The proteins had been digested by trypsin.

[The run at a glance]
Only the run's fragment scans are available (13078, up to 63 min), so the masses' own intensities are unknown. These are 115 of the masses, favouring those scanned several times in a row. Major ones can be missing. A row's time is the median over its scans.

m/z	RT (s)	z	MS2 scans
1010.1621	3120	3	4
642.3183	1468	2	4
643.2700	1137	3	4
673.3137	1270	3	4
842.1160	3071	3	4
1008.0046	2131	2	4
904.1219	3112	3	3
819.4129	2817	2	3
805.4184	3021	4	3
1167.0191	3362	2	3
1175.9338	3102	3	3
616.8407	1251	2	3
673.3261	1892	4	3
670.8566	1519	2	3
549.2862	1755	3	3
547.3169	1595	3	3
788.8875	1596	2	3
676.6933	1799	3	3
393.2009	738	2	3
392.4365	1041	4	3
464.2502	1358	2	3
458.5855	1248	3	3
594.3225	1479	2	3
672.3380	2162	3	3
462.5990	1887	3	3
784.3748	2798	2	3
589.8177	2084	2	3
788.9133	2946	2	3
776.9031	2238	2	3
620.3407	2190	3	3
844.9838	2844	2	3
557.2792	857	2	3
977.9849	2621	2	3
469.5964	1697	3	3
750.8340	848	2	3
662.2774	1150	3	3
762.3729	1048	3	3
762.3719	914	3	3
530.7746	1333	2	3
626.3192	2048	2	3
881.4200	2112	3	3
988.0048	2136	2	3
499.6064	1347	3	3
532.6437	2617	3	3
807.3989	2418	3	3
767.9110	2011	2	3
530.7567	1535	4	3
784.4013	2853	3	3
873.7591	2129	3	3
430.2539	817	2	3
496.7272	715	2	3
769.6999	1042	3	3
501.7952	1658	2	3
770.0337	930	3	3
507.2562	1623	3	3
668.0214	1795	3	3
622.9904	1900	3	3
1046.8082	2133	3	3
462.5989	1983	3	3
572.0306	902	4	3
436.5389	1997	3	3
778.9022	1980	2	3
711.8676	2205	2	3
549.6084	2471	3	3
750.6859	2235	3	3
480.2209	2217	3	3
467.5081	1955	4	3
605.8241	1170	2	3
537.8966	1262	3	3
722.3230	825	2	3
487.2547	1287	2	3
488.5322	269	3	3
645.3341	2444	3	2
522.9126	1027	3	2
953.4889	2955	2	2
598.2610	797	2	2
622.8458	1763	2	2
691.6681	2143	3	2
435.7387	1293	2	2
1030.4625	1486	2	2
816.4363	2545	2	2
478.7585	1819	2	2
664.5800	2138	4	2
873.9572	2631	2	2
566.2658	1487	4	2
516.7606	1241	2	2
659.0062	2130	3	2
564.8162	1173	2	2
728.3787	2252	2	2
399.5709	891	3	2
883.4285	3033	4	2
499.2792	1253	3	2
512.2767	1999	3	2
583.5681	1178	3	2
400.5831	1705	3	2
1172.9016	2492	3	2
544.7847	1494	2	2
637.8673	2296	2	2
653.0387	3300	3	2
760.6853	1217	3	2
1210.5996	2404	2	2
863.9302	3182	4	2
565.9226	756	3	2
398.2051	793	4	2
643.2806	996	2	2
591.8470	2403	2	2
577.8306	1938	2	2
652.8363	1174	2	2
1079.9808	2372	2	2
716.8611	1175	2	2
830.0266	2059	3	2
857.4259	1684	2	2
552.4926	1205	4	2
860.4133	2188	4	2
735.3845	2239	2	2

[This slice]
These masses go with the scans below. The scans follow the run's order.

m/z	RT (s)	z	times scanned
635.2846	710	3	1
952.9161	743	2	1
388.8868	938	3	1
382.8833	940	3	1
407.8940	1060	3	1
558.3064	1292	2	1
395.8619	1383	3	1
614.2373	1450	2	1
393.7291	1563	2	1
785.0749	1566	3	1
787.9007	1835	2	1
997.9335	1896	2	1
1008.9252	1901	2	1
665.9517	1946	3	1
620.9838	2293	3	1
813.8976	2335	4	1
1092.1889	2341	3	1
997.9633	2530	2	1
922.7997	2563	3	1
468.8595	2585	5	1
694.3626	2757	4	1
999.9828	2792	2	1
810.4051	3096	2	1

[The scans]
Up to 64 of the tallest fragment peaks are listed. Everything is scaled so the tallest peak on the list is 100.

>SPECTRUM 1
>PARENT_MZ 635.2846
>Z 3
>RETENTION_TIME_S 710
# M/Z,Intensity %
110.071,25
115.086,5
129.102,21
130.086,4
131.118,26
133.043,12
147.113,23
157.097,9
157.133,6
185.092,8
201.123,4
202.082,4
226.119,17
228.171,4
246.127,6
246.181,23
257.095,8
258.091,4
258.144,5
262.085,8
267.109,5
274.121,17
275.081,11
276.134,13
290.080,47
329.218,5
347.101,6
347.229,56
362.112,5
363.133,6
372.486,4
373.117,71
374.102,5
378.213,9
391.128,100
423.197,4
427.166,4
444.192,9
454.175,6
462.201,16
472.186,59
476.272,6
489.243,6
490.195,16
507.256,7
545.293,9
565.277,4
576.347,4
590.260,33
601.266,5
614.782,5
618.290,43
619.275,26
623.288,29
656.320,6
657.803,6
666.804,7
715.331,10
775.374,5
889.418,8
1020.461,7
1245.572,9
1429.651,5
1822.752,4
Top hit: LC(cam)NSPSPQMNGKPC(cam)EGK, confident, 99%
Peaks accounted for: {"147.11": "y1", "590.26": "y5", "775.37": "y7", "889.42": "y8", "1020.46": "y9", "1245.57": "y11", "623.29": "y11(2+)", "666.80": "y12(2+)", "1429.65": "y13", "715.33": "y13(2+)", "274.12": "b2", "657.80": "b12(2+)", "129.10": "y1-H2O", "130.09": "y1-NH3", "246.13": "a2", "133.04": "imm. C(cam)"}

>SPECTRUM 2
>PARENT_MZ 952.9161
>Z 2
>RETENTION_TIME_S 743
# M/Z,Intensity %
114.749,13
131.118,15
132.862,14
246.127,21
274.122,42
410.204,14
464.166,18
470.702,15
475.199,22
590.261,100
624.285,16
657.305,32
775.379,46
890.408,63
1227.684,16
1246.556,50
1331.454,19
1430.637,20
Compared with scan 1, this peptide measures about 0.99 Da heavier. Shared peaks include scan 1's b2, y5 and y7. Shifted by that mass: that scan's y8 to 890.41, y11 to 1246.56, y13 to 1430.64.
Top hit: LC(cam)NSPSPQMN(deam)GKPC(cam)EGK, fairly confident, 90%
Peaks accounted for: {"590.26": "y5", "775.38": "y7", "890.41": "y8", "1246.56": "y11", "1430.64": "y13", "274.12": "b2", "475.20": "b4", "246.13": "a2", "410.20": "int(PSPQ)", "657.31": "int(PQMN(deam)GK)"}

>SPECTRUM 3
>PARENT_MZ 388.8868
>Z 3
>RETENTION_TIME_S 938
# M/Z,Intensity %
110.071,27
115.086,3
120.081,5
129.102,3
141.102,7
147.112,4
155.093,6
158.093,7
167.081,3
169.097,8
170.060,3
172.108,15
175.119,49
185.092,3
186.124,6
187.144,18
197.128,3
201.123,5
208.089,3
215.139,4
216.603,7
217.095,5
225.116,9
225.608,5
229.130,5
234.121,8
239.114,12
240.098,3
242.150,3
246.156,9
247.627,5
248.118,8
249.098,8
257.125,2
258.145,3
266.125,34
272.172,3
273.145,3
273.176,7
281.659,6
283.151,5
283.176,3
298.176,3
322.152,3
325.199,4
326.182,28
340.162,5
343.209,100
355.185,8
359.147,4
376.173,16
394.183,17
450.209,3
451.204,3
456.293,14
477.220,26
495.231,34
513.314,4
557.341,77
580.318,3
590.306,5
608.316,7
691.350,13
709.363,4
Top hit: HQQTITIPAR, confident, 99%
Peaks accounted for: {"175.12": "y1", "246.16": "y2", "343.21": "y3", "172.11": "y3(2+)", "456.29": "y4", "557.34": "y5", "266.13": "b2", "394.18": "b3", "495.23": "b4", "248.12": "b4(2+)", "608.32": "b5", "709.36": "b6", "355.19": "b6(2+)", "158.09": "y1-NH3", "229.13": "y2-NH3", "325.20": "y3-H2O", "326.18": "y3-NH3", "249.10": "b2-NH3", "376.17": "b3-H2O", "477.22": "b4-H2O", "239.11": "b4-H2O(2+)", "590.31": "b5-H2O", "691.35": "b6-H2O", "580.32": "a5", "141.10": "int(PA-CO)", "169.10": "int(PA)", "187.14": "int(TI-CO)", "197.13": "int(TI-H2O)", "215.14": "int(TI)", "257.13": "int(QQ)", "110.07": "imm. H"}

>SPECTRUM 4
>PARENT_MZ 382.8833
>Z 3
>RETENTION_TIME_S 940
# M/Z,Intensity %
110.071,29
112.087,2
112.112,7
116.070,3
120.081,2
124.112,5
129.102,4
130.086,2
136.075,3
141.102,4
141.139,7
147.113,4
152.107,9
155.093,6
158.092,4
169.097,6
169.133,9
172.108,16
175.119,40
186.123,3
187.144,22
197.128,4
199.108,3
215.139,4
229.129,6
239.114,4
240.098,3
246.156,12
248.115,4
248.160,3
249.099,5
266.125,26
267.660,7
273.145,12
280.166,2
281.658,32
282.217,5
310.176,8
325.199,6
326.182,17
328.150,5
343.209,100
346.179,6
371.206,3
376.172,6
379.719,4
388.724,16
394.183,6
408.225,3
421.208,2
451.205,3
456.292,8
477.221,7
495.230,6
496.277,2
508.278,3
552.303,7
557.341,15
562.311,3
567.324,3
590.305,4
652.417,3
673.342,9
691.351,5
Against scan 3, this peptide measures about 18.01 Da lighter. The peaks in common include scan 3's b2, b3, y1, y2, y3, y3(2+), y4 and y5. Moved by the same mass, divided by the ion's charge: that scan's b4 to 477.22, b4(2+) to 239.11, b5 to 590.31, b6 to 691.35, b6(2+) to 346.18.
Top hit: HQQT(-h2o)ITIPAR, leaning, 80%; alternatively something unlisted, doubtful, 20%
Peaks accounted for: {"175.12": "y1", "246.16": "y2", "343.21": "y3", "172.11": "y3(2+)", "456.29": "y4", "557.34": "y5", "266.13": "b2", "394.18": "b3", "477.22": "b4", "239.11": "b4(2+)", "590.31": "b5", "691.35": "b6", "346.18": "b6(2+)", "158.09": "y1-NH3", "229.13": "y2-NH3", "325.20": "y3-H2O", "326.18": "y3-NH3", "652.42": "y6-H2O", "248.12": "b2-H2O", "249.10": "b2-NH3", "376.17": "b3-H2O", "673.34": "b6-H2O", "562.31": "a5", "141.10": "int(PA-CO)", "169.10": "int(PA)", "169.13": "int(T(-h2o)I-CO)", "187.14": "int(IT-CO)", "197.13": "int(T(-h2o)I)", "215.14": "int(IT)", "110.07": "imm. H", "112.09": "imm. R-NH3"}

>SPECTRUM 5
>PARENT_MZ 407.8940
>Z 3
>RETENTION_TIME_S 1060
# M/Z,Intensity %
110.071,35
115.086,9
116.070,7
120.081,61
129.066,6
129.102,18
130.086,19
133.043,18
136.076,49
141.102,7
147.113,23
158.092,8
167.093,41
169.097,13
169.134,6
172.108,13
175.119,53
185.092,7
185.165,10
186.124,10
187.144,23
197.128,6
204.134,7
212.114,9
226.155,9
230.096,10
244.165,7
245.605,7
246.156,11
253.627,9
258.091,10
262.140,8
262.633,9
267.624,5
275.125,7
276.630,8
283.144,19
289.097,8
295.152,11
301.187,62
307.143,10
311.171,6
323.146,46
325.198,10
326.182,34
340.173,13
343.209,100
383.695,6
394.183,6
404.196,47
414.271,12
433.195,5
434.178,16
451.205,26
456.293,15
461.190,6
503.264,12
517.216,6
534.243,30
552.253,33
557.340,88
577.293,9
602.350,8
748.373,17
Top hit: (cam)-HQQTITIPAR, tentative, 45%; alternatively H(cam)QQTITIPAR, doubtful, 30%; alternatively something unlisted, doubtful, 25%
Too few site-determining ions to place the modification firmly.
Peaks accounted for (first sequence): {"175.12": "y1", "246.16": "y2", "343.21": "y3", "172.11": "y3(2+)", "456.29": "y4", "557.34": "y5", "323.15": "b2", "451.21": "b3", "552.25": "b4", "276.63": "b4(2+)", "383.70": "b6(2+)", "158.09": "y1-NH3", "325.20": "y3-H2O", "326.18": "y3-NH3", "433.20": "b3-H2O", "434.18": "b3-NH3", "534.24": "b4-H2O", "267.62": "b4-H2O(2+)", "748.37": "b6-H2O", "167.09": "a1", "295.15": "a2", "141.10": "int(PA-CO)", "169.10": "int(PA)", "110.07": "imm. H"}

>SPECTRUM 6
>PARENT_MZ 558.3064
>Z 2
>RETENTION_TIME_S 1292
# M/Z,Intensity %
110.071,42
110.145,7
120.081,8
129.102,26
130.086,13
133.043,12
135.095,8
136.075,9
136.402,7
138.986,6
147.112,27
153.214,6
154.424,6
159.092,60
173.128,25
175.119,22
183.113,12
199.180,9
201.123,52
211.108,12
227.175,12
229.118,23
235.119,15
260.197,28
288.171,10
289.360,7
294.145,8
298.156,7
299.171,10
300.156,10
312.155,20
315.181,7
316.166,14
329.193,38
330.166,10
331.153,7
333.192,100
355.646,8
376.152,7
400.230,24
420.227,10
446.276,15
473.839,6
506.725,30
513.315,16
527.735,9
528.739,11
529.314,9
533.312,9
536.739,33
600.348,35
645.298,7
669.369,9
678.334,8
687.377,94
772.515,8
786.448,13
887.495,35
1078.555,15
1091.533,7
Top hit: EVTVSSLAPGR, confident, 99%
Peaks accounted for: {"175.12": "y1", "329.19": "y3", "400.23": "y4", "513.32": "y5", "600.35": "y6", "687.38": "y7", "786.45": "y8", "887.50": "y9", "229.12": "b2", "330.17": "b3", "669.37": "y7-H2O", "211.11": "b2-H2O", "312.16": "b3-H2O", "201.12": "a2"}

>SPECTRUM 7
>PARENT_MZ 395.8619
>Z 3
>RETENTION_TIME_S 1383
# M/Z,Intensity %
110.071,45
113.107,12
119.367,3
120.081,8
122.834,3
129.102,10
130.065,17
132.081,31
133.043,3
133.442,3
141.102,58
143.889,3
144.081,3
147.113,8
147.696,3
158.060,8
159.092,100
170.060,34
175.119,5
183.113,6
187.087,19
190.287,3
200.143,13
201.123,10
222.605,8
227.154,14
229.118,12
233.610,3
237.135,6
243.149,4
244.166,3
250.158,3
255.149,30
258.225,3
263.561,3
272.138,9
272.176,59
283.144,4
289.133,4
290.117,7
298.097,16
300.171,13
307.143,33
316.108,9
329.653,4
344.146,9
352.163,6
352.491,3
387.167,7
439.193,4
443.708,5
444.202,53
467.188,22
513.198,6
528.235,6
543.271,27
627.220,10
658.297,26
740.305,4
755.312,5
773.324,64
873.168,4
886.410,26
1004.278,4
Top hit: IWLDDVHC(cam)K, confident, 98%
Peaks accounted for: {"147.11": "y1", "307.14": "y2", "444.20": "y3", "222.61": "y3(2+)", "543.27": "y4", "272.14": "y4(2+)", "658.30": "y5", "329.65": "y5(2+)", "773.32": "y6", "387.17": "y6(2+)", "886.41": "y7", "443.71": "y7(2+)", "300.17": "b2", "129.10": "y1-H2O", "289.13": "y2-H2O", "290.12": "y2-NH3", "755.31": "y6-H2O", "528.24": "y8-NH3(2+)", "272.18": "a2", "201.12": "int(LD-CO)", "229.12": "int(LD)", "237.14": "int(VH)", "298.10": "int(HC(cam))", "344.15": "int(LDD)", "352.16": "int(DVH)", "467.19": "int(DDVH)", "110.07": "imm. H", "133.04": "imm. C(cam)", "159.09": "imm. W"}

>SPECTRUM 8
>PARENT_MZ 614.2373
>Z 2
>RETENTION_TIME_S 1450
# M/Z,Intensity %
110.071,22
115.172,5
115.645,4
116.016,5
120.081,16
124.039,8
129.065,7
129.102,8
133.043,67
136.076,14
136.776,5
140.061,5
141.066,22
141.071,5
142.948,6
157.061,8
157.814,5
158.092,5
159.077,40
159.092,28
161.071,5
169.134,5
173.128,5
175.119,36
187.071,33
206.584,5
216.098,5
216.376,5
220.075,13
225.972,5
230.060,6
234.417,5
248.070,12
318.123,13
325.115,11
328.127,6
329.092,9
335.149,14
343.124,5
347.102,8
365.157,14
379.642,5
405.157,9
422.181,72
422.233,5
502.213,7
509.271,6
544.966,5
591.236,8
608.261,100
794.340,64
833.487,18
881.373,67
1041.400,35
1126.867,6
Top hit: GEC(cam)SWWSC(cam)R, confident, 99%
Peaks accounted for: {"175.12": "y1", "335.15": "y2", "422.18": "y3", "608.26": "y4", "794.34": "y5", "881.37": "y6", "1041.40": "y7", "187.07": "b2", "347.10": "b3", "158.09": "y1-NH3", "318.12": "y2-NH3", "405.16": "y3-NH3", "591.24": "y4-NH3", "329.09": "b3-H2O", "159.08": "a2", "220.08": "int(C(cam)S-CO)", "230.06": "int(C(cam)S-H2O)", "248.07": "int(C(cam)S)", "133.04": "imm. C(cam)", "159.09": "imm. W"}

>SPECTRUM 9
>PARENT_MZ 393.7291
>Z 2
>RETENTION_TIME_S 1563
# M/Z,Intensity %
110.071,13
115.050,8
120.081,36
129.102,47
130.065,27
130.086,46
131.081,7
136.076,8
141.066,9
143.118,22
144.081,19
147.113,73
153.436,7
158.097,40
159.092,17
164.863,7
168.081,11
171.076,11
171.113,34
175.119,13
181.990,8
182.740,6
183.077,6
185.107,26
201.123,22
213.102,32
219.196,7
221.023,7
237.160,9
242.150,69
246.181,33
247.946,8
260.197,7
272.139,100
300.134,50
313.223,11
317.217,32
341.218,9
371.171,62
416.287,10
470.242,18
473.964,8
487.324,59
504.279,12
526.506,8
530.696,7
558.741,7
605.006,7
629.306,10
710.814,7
Top hit: (+26)-SWAVAVK, fairly confident, 85%; alternatively something unlisted, doubtful, 15%
Peaks accounted for: {"147.11": "y1", "246.18": "y2", "317.22": "y3", "416.29": "y4", "487.32": "y5", "300.13": "b2", "371.17": "b3", "470.24": "b4", "129.10": "y1-H2O", "130.09": "y1-NH3", "272.14": "a2", "143.12": "int(AV-CO)", "171.11": "int(AV)", "242.15": "int(AVA)", "341.22": "int(AVAV)", "159.09": "imm. W"}

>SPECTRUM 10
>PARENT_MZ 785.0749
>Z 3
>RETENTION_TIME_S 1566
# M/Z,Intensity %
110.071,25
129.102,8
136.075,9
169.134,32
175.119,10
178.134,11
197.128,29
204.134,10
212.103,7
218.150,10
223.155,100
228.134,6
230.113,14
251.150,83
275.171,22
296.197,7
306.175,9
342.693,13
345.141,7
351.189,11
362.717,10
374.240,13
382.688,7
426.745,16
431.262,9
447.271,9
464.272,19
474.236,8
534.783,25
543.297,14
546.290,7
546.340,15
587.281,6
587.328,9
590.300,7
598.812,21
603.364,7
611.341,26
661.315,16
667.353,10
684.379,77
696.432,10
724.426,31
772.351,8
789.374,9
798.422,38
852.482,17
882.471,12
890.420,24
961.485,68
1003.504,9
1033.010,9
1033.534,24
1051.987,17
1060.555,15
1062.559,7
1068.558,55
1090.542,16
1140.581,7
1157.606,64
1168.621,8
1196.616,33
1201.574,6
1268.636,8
Top hit: RGHLFLQTDQPVYNPGQQVR, confident, 99%
Peaks accounted for: {"175.12": "y1", "587.33": "y5", "684.38": "y6", "342.69": "y6(2+)", "798.42": "y7", "961.49": "y8", "1060.56": "y9", "1157.61": "y10", "351.19": "b3", "464.27": "b4", "611.34": "b5", "306.18": "b5(2+)", "724.43": "b6", "362.72": "b6(2+)", "852.48": "b7", "426.75": "b7(2+)", "1068.56": "b9", "534.78": "b9(2+)", "1196.62": "b10", "598.81": "b10(2+)", "667.35": "y6-NH3", "1140.58": "y10-NH3", "1268.64": "y11-NH3", "1090.54": "y19-NH3(2+)", "590.30": "b10-NH3(2+)", "696.43": "a6", "1168.62": "a10", "169.13": "int(PV-CO)", "197.13": "int(PV)", "212.10": "int(NP)", "223.16": "int(HL-CO)", "228.13": "int(QV)", "230.11": "int(QT)", "251.15": "int(HL)", "345.14": "int(QTD)", "474.24": "int(PVYN)", "110.07": "imm. H", "136.08": "imm. Y"}

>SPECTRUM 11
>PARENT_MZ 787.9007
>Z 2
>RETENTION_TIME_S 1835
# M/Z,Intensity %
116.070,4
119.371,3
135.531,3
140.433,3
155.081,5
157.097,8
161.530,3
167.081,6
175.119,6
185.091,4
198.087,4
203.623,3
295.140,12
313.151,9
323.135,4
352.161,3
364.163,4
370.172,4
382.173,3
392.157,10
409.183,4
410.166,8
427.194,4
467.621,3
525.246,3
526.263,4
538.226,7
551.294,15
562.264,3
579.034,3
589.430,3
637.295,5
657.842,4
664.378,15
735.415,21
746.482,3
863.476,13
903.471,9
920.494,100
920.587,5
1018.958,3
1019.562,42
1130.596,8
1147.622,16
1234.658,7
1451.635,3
Top hit: EGGPSQVGQALSFAAR, confident, 99%
Peaks accounted for: {"175.12": "y1", "551.29": "y5", "664.38": "y6", "735.42": "y7", "863.48": "y8", "920.49": "y9", "1019.56": "y10", "1147.62": "y11", "1234.66": "y12", "903.47": "y9-NH3", "1130.60": "y11-NH3", "657.84": "y13-NH3(2+)", "323.14": "b4-H2O", "410.17": "b5-H2O", "538.23": "b6-H2O", "637.30": "b7-H2O", "155.08": "int(GP)", "157.10": "int(VG)", "167.08": "int(PS-H2O)", "185.09": "int(PS)", "295.14": "int(PSQ-H2O)", "313.15": "int(PSQ)", "370.17": "int(GPSQ)"}

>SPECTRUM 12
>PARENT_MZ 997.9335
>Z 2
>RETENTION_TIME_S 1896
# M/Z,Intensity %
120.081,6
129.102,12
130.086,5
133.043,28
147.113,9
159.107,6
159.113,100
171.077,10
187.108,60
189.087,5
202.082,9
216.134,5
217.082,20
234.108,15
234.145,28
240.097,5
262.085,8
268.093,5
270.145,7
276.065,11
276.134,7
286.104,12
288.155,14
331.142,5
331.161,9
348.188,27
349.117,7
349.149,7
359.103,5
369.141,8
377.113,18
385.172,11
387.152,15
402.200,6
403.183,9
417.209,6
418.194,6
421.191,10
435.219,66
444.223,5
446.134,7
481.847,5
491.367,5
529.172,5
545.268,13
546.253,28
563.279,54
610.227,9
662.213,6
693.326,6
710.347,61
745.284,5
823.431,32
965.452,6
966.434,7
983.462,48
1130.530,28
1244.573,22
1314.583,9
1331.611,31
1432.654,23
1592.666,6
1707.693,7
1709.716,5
Top hit: SVTDC(cam)TSNFC(cam)LFQSNSK, confident, 99%
Peaks accounted for: {"147.11": "y1", "234.15": "y2", "348.19": "y3", "435.22": "y4", "563.28": "y5", "710.35": "y6", "823.43": "y7", "983.46": "y8", "1130.53": "y9", "1244.57": "y10", "1331.61": "y11", "1432.65": "y12", "187.11": "b2", "288.16": "b3", "403.18": "b4", "129.10": "y1-H2O", "130.09": "y1-NH3", "216.13": "y2-H2O", "331.16": "y3-NH3", "417.21": "y4-H2O", "418.19": "y4-NH3", "545.27": "y5-H2O", "546.25": "y5-NH3", "693.33": "y6-NH3", "965.45": "y8-H2O", "966.43": "y8-NH3", "1314.58": "y11-NH3", "270.15": "b3-H2O", "385.17": "b4-H2O", "159.11": "a2", "171.08": "int(TS-H2O)", "189.09": "int(TS)", "202.08": "int(SN)", "217.08": "int(TD)", "262.09": "int(C(cam)T)", "276.07": "int(DC(cam))", "276.13": "int(FQ)", "331.14": "int(SNF-H2O)", "349.12": "int(C(cam)TS)", "349.15": "int(SNF)", "359.10": "int(TDC(cam)-H2O)", "377.11": "int(TDC(cam))", "421.19": "int(FC(cam)L)", "120.08": "imm. F", "133.04": "imm. C(cam)"}

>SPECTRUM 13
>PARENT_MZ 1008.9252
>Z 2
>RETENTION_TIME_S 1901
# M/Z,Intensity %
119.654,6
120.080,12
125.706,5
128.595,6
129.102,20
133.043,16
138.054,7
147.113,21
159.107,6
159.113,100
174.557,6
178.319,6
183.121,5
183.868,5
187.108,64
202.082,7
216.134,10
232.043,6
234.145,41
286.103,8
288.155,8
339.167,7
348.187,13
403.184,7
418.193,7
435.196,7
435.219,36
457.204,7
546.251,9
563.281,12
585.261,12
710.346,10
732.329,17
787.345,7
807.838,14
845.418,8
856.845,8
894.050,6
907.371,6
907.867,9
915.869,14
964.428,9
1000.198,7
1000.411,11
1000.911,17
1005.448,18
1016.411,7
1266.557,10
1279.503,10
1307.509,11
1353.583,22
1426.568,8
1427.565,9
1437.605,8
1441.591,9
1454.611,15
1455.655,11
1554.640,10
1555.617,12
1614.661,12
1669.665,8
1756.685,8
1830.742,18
Top hit: no confident match

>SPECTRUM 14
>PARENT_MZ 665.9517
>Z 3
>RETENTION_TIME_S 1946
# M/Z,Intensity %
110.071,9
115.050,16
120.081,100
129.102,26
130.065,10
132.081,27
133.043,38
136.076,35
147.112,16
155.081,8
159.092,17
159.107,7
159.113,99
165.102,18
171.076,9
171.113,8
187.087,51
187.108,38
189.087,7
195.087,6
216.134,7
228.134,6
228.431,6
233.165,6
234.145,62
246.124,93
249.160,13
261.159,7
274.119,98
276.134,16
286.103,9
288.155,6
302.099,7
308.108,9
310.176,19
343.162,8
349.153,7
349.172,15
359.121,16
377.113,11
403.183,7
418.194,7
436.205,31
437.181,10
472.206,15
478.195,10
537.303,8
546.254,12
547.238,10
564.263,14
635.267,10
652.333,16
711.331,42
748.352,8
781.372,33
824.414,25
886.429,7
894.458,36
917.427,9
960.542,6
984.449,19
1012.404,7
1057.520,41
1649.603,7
Compared with scan 12, this peptide measures about 0.98 Da heavier. The peaks in common include that scan's b2, b3, b4, y1 and y2. Shifted by that mass: that scan's y3 to 349.17, y4 to 436.21, y5 to 564.26, y6 to 711.33, y7 to 824.41.
Top hit: SVTDC(cam)TSNFC(cam)LFQSN(deam)SK, confident, 99%
Peaks accounted for: {"147.11": "y1", "234.15": "y2", "349.17": "y3", "436.21": "y4", "564.26": "y5", "711.33": "y6", "824.41": "y7", "984.45": "y8", "187.11": "b2", "288.16": "b3", "403.18": "b4", "1012.40": "b9", "129.10": "y1-H2O", "216.13": "y2-H2O", "418.19": "y4-H2O", "546.25": "y5-H2O", "547.24": "y5-NH3", "274.12": "y5-NH3(2+)", "159.11": "a2", "171.08": "int(TS-H2O)", "189.09": "int(TS)", "233.17": "int(LF-CO)", "261.16": "int(LF)", "276.13": "int(FQ)", "308.11": "int(FC(cam))", "349.15": "int(SNF)", "377.11": "int(TDC(cam))", "478.20": "int(FQSN(deam))", "120.08": "imm. F", "133.04": "imm. C(cam)"}

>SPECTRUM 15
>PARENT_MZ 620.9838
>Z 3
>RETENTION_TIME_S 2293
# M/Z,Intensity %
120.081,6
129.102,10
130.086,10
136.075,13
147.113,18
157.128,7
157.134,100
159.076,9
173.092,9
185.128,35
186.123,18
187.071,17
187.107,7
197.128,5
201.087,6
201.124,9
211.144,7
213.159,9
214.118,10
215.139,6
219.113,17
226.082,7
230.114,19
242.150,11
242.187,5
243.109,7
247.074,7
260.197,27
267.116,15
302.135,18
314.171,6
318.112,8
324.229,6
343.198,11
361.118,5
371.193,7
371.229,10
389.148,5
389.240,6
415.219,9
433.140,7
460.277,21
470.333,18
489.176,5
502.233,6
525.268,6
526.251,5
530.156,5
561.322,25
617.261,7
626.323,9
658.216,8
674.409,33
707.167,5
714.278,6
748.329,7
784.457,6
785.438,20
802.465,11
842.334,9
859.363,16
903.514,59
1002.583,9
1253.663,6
Top hit: AIGEMDNQVTQLTAELK, confident, 99%
Peaks accounted for: {"147.11": "y1", "260.20": "y2", "389.24": "y3", "460.28": "y4", "561.32": "y5", "674.41": "y6", "802.47": "y7", "903.51": "y8", "1002.58": "y9", "185.13": "b2", "242.15": "b3", "371.19": "b4", "502.23": "b5", "617.26": "b6", "859.36": "b8", "129.10": "y1-H2O", "130.09": "y1-NH3", "242.19": "y2-H2O", "371.23": "y3-H2O", "784.46": "y7-H2O", "785.44": "y7-NH3", "714.28": "b7-NH3", "842.33": "b8-NH3", "157.13": "a2", "343.20": "a4", "159.08": "int(GE-CO)", "173.09": "int(TA)", "187.07": "int(GE)", "197.13": "int(LT-H2O)", "201.09": "int(AE)", "201.12": "int(VT)", "215.14": "int(LT)", "230.11": "int(TQ)", "243.11": "int(NQ)", "247.07": "int(MD)", "302.14": "int(TAE)", "314.17": "int(AEL)", "318.11": "int(GEM)", "361.12": "int(MDN)", "415.22": "int(LTAE)", "433.14": "int(GEMD)", "489.18": "int(MDNQ)"}

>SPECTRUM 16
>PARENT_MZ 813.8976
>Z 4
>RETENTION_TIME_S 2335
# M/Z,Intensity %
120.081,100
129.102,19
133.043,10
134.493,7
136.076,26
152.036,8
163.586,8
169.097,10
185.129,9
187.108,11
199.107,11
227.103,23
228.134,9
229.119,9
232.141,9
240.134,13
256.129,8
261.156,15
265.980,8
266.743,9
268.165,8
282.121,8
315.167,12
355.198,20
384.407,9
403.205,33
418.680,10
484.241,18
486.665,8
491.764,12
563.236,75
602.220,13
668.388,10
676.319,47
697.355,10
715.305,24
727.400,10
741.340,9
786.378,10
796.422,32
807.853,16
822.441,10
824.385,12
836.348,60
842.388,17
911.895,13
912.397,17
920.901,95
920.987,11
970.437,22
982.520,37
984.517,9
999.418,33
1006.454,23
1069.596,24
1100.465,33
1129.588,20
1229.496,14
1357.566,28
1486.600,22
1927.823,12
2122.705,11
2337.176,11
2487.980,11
Top hit: VSVQLEASPAFLAVPEKEQETYC(cam)IC(cam)GNGR, confident, 99%
Peaks accounted for: {"232.14": "y2", "403.21": "y4", "563.24": "y5", "282.12": "y5(2+)", "676.32": "y6", "836.35": "y7", "418.68": "y7(2+)", "999.42": "y8", "1100.47": "y9", "1229.50": "y10", "1357.57": "y11", "1486.60": "y12", "807.85": "y13(2+)", "920.90": "y15(2+)", "970.44": "y16(2+)", "187.11": "b2", "727.40": "b7", "982.52": "b10", "1129.59": "b11", "911.90": "y15-H2O(2+)", "912.40": "y15-NH3(2+)", "169.10": "b2-H2O", "268.17": "b3-H2O", "796.42": "b8-H2O", "185.13": "int(LA)", "199.11": "int(PE-CO)", "227.10": "int(PE)", "228.13": "int(VQ)", "256.13": "int(ASP)", "315.17": "int(SVQ)", "355.20": "int(PEK)", "484.24": "int(PEKE)", "741.34": "int(PEKEQE)", "120.08": "imm. F", "133.04": "imm. C(cam)", "136.08": "imm. Y"}

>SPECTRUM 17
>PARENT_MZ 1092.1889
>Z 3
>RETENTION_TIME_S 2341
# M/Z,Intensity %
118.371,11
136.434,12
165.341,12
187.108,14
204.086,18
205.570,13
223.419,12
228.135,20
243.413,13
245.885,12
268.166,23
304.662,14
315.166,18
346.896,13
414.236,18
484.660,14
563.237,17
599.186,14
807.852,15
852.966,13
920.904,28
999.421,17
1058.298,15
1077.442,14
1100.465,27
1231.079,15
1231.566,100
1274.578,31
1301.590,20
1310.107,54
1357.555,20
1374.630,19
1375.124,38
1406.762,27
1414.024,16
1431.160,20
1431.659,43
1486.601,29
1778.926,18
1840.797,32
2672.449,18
Top hit: unidentified

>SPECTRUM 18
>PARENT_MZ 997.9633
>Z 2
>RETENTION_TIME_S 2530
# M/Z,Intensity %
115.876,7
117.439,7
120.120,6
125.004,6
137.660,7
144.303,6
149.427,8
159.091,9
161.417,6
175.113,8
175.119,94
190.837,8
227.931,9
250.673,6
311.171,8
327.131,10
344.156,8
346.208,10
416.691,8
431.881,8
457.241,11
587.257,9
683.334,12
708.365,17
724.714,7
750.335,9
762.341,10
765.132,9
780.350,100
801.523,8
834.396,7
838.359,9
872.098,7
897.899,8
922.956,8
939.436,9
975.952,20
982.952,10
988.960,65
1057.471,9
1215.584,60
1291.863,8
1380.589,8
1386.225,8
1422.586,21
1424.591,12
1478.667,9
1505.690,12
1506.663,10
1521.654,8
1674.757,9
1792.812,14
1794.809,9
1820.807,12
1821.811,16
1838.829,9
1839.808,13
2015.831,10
Top hit: LSQQVSDYLSTFNWER and a sodium ion in place of a proton (+21.982 Da), position not fixed by the fragments, tentative, 40%; alternatively something unlisted, tentative, 60%
Peaks accounted for: {"175.12": "y1", "939.44": "y7", "1215.58": "y9", "1794.81": "y14", "897.90": "y14(2+)", "457.24": "b4", "780.35": "b7", "1505.69": "b13", "1820.81": "b15", "587.26": "y4-NH3", "834.40": "y6-H2O", "1422.59": "y11-NH3", "1521.65": "y12-NH3", "311.17": "b3-H2O", "762.34": "b7-H2O", "1674.76": "b14-NH3", "1792.81": "a15", "988.96": "prec-H2O(2+)", "344.16": "int(SQQ)", "159.09": "imm. W", "1821.81": "b15 iso1"}

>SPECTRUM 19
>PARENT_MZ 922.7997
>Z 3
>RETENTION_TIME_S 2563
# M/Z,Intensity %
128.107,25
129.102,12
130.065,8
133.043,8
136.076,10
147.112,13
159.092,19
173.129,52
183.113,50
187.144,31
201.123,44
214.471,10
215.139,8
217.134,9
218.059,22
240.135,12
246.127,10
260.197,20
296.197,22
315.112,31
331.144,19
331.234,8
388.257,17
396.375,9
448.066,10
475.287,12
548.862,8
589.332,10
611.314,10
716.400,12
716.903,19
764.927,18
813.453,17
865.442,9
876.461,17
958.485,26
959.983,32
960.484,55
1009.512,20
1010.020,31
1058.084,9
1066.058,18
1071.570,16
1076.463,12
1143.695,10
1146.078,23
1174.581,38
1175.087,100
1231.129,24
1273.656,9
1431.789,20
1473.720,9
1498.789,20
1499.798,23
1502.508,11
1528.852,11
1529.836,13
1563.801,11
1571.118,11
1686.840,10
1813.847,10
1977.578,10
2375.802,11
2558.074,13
Top hit: unidentified

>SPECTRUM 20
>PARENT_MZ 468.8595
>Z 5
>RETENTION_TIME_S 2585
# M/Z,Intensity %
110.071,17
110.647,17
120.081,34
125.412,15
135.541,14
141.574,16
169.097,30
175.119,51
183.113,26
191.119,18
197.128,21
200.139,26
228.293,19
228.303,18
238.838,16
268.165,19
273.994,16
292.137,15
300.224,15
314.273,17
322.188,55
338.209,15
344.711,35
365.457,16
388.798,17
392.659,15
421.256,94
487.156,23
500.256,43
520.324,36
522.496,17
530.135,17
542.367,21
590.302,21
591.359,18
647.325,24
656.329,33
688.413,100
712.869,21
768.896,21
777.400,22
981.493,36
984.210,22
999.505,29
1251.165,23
Top hit: ITHYHLSFPTNIQVPAVVFR at M+1, fairly confident, 90%
Peaks accounted for: {"175.12": "y1", "322.19": "y2", "421.26": "y3", "520.32": "y4", "591.36": "y5", "688.41": "y6", "344.71": "y6(2+)", "999.51": "b8", "500.26": "b8(2+)", "656.33": "b11(2+)", "712.87": "b12(2+)", "197.13": "b2-H2O", "981.49": "b8-H2O", "590.30": "b10-H2O(2+)", "647.33": "b11-H2O(2+)", "169.10": "int(PA)", "268.17": "int(VPA)", "110.07": "imm. H", "120.08": "imm. F"}

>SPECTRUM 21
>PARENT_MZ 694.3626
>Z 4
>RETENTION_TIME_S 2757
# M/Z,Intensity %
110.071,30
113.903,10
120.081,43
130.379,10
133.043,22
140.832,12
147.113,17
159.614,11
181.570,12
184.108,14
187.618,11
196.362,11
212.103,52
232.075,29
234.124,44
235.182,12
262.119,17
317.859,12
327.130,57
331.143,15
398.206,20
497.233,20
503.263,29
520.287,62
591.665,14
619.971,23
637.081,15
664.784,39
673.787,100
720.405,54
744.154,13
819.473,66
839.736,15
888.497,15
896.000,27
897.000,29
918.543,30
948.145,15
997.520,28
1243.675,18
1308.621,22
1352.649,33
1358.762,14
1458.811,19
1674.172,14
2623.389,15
Top hit: PNDVAC(cam)VLDPVHTISHTVVSLPTFR, fairly confident, 90%
Peaks accounted for: {"520.29": "y4", "720.41": "y6", "819.47": "y7", "918.54": "y8", "1243.68": "y11", "896.00": "y16(2+)", "212.10": "b2", "327.13": "b3", "497.23": "b5", "503.26": "y4-NH3", "184.11": "a2", "232.08": "int(AC(cam))", "331.14": "int(VAC(cam))", "110.07": "imm. H", "120.08": "imm. F", "133.04": "imm. C(cam)"}

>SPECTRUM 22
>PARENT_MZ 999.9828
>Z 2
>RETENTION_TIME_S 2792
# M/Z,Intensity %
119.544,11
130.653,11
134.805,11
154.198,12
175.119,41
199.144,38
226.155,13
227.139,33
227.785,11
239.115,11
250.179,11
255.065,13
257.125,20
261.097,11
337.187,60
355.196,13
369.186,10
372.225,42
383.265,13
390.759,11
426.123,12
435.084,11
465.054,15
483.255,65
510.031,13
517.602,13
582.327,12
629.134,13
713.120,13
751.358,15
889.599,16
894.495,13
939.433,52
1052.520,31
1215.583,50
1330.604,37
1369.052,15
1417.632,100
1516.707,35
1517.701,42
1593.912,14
Top hit: (+26)-LSQQVSDYLSTFNWER, fairly confident, 85%; alternatively something unlisted, doubtful, 15%
Peaks accounted for: {"175.12": "y1", "751.36": "y5", "939.43": "y7", "1052.52": "y8", "1215.58": "y9", "1330.60": "y10", "1417.63": "y11", "1516.71": "y12", "227.14": "b2", "355.20": "b3", "483.26": "b4", "582.33": "b5", "337.19": "b3-H2O", "199.14": "a2", "257.13": "int(QQ)", "1517.70": "y12 iso1"}

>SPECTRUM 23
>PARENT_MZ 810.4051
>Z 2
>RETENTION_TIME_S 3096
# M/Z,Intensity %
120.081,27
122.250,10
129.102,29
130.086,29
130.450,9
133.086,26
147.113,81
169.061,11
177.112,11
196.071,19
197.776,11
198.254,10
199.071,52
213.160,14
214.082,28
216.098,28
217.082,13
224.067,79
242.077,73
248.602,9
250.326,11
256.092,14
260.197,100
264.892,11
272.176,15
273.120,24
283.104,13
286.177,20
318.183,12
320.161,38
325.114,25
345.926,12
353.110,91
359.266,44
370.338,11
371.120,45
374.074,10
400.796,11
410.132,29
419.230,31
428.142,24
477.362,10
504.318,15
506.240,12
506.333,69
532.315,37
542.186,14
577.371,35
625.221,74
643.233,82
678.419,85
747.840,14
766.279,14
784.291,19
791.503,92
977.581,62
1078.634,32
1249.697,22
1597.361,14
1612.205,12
Top hit: GN(-nh3)SEGNTWLTAFVLK, leaning, 70%; alternatively something unlisted, doubtful, 30%
Peaks accounted for: {"147.11": "y1", "260.20": "y2", "359.27": "y3", "506.33": "y4", "577.37": "y5", "678.42": "y6", "791.50": "y7", "977.58": "y8", "1078.63": "y9", "1249.70": "y11", "242.08": "b3", "371.12": "b4", "428.14": "b5", "542.19": "b6", "643.23": "b7", "129.10": "y1-H2O", "130.09": "y1-NH3", "224.07": "b3-H2O", "353.11": "b4-H2O", "410.13": "b5-H2O", "625.22": "b7-H2O", "214.08": "a3", "199.07": "int(SE-H2O)", "213.16": "int(VL)", "216.10": "int(NT)", "217.08": "int(SE)", "273.12": "int(GNT)", "286.18": "int(LTA)", "318.18": "int(AFV)", "320.16": "int(TAF)", "419.23": "int(TAFV)", "120.08": "imm. F"}

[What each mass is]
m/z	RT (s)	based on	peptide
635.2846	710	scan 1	LC(cam)NSPSPQMNGKPC(cam)EGK
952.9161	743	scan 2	LC(cam)NSPSPQMN(deam)GKPC(cam)EGK
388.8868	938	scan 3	HQQTITIPAR
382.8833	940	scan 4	HQQT(-h2o)ITIPAR (uncertain)
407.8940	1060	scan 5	(cam)-HQQTITIPAR (only a guess)
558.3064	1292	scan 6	EVTVSSLAPGR
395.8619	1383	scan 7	IWLDDVHC(cam)K
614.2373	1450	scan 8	GEC(cam)SWWSC(cam)R
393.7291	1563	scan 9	(+26)-SWAVAVK
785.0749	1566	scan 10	RGHLFLQTDQPVYNPGQQVR
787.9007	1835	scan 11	EGGPSQVGQALSFAAR
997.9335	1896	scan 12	SVTDC(cam)TSNFC(cam)LFQSNSK
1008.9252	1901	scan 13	unknown
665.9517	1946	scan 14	SVTDC(cam)TSNFC(cam)LFQSN(deam)SK
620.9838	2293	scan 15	AIGEMDNQVTQLTAELK
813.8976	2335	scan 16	VSVQLEASPAFLAVPEKEQETYC(cam)IC(cam)GNGR
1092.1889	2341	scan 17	unknown
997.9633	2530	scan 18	LSQQVSDYLSTFNWER with a sodium ion in place of a proton (+21.982 Da); the site is not settled (only a guess)
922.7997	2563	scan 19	unknown
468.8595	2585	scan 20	ITHYHLSFPTNIQVPAVVFR at M+1
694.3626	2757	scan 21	PNDVAC(cam)VLDPVHTISHTVVSLPTFR
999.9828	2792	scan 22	(+26)-LSQQVSDYLSTFNWER
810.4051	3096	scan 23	GN(-nh3)SEGNTWLTAFVLK (uncertain)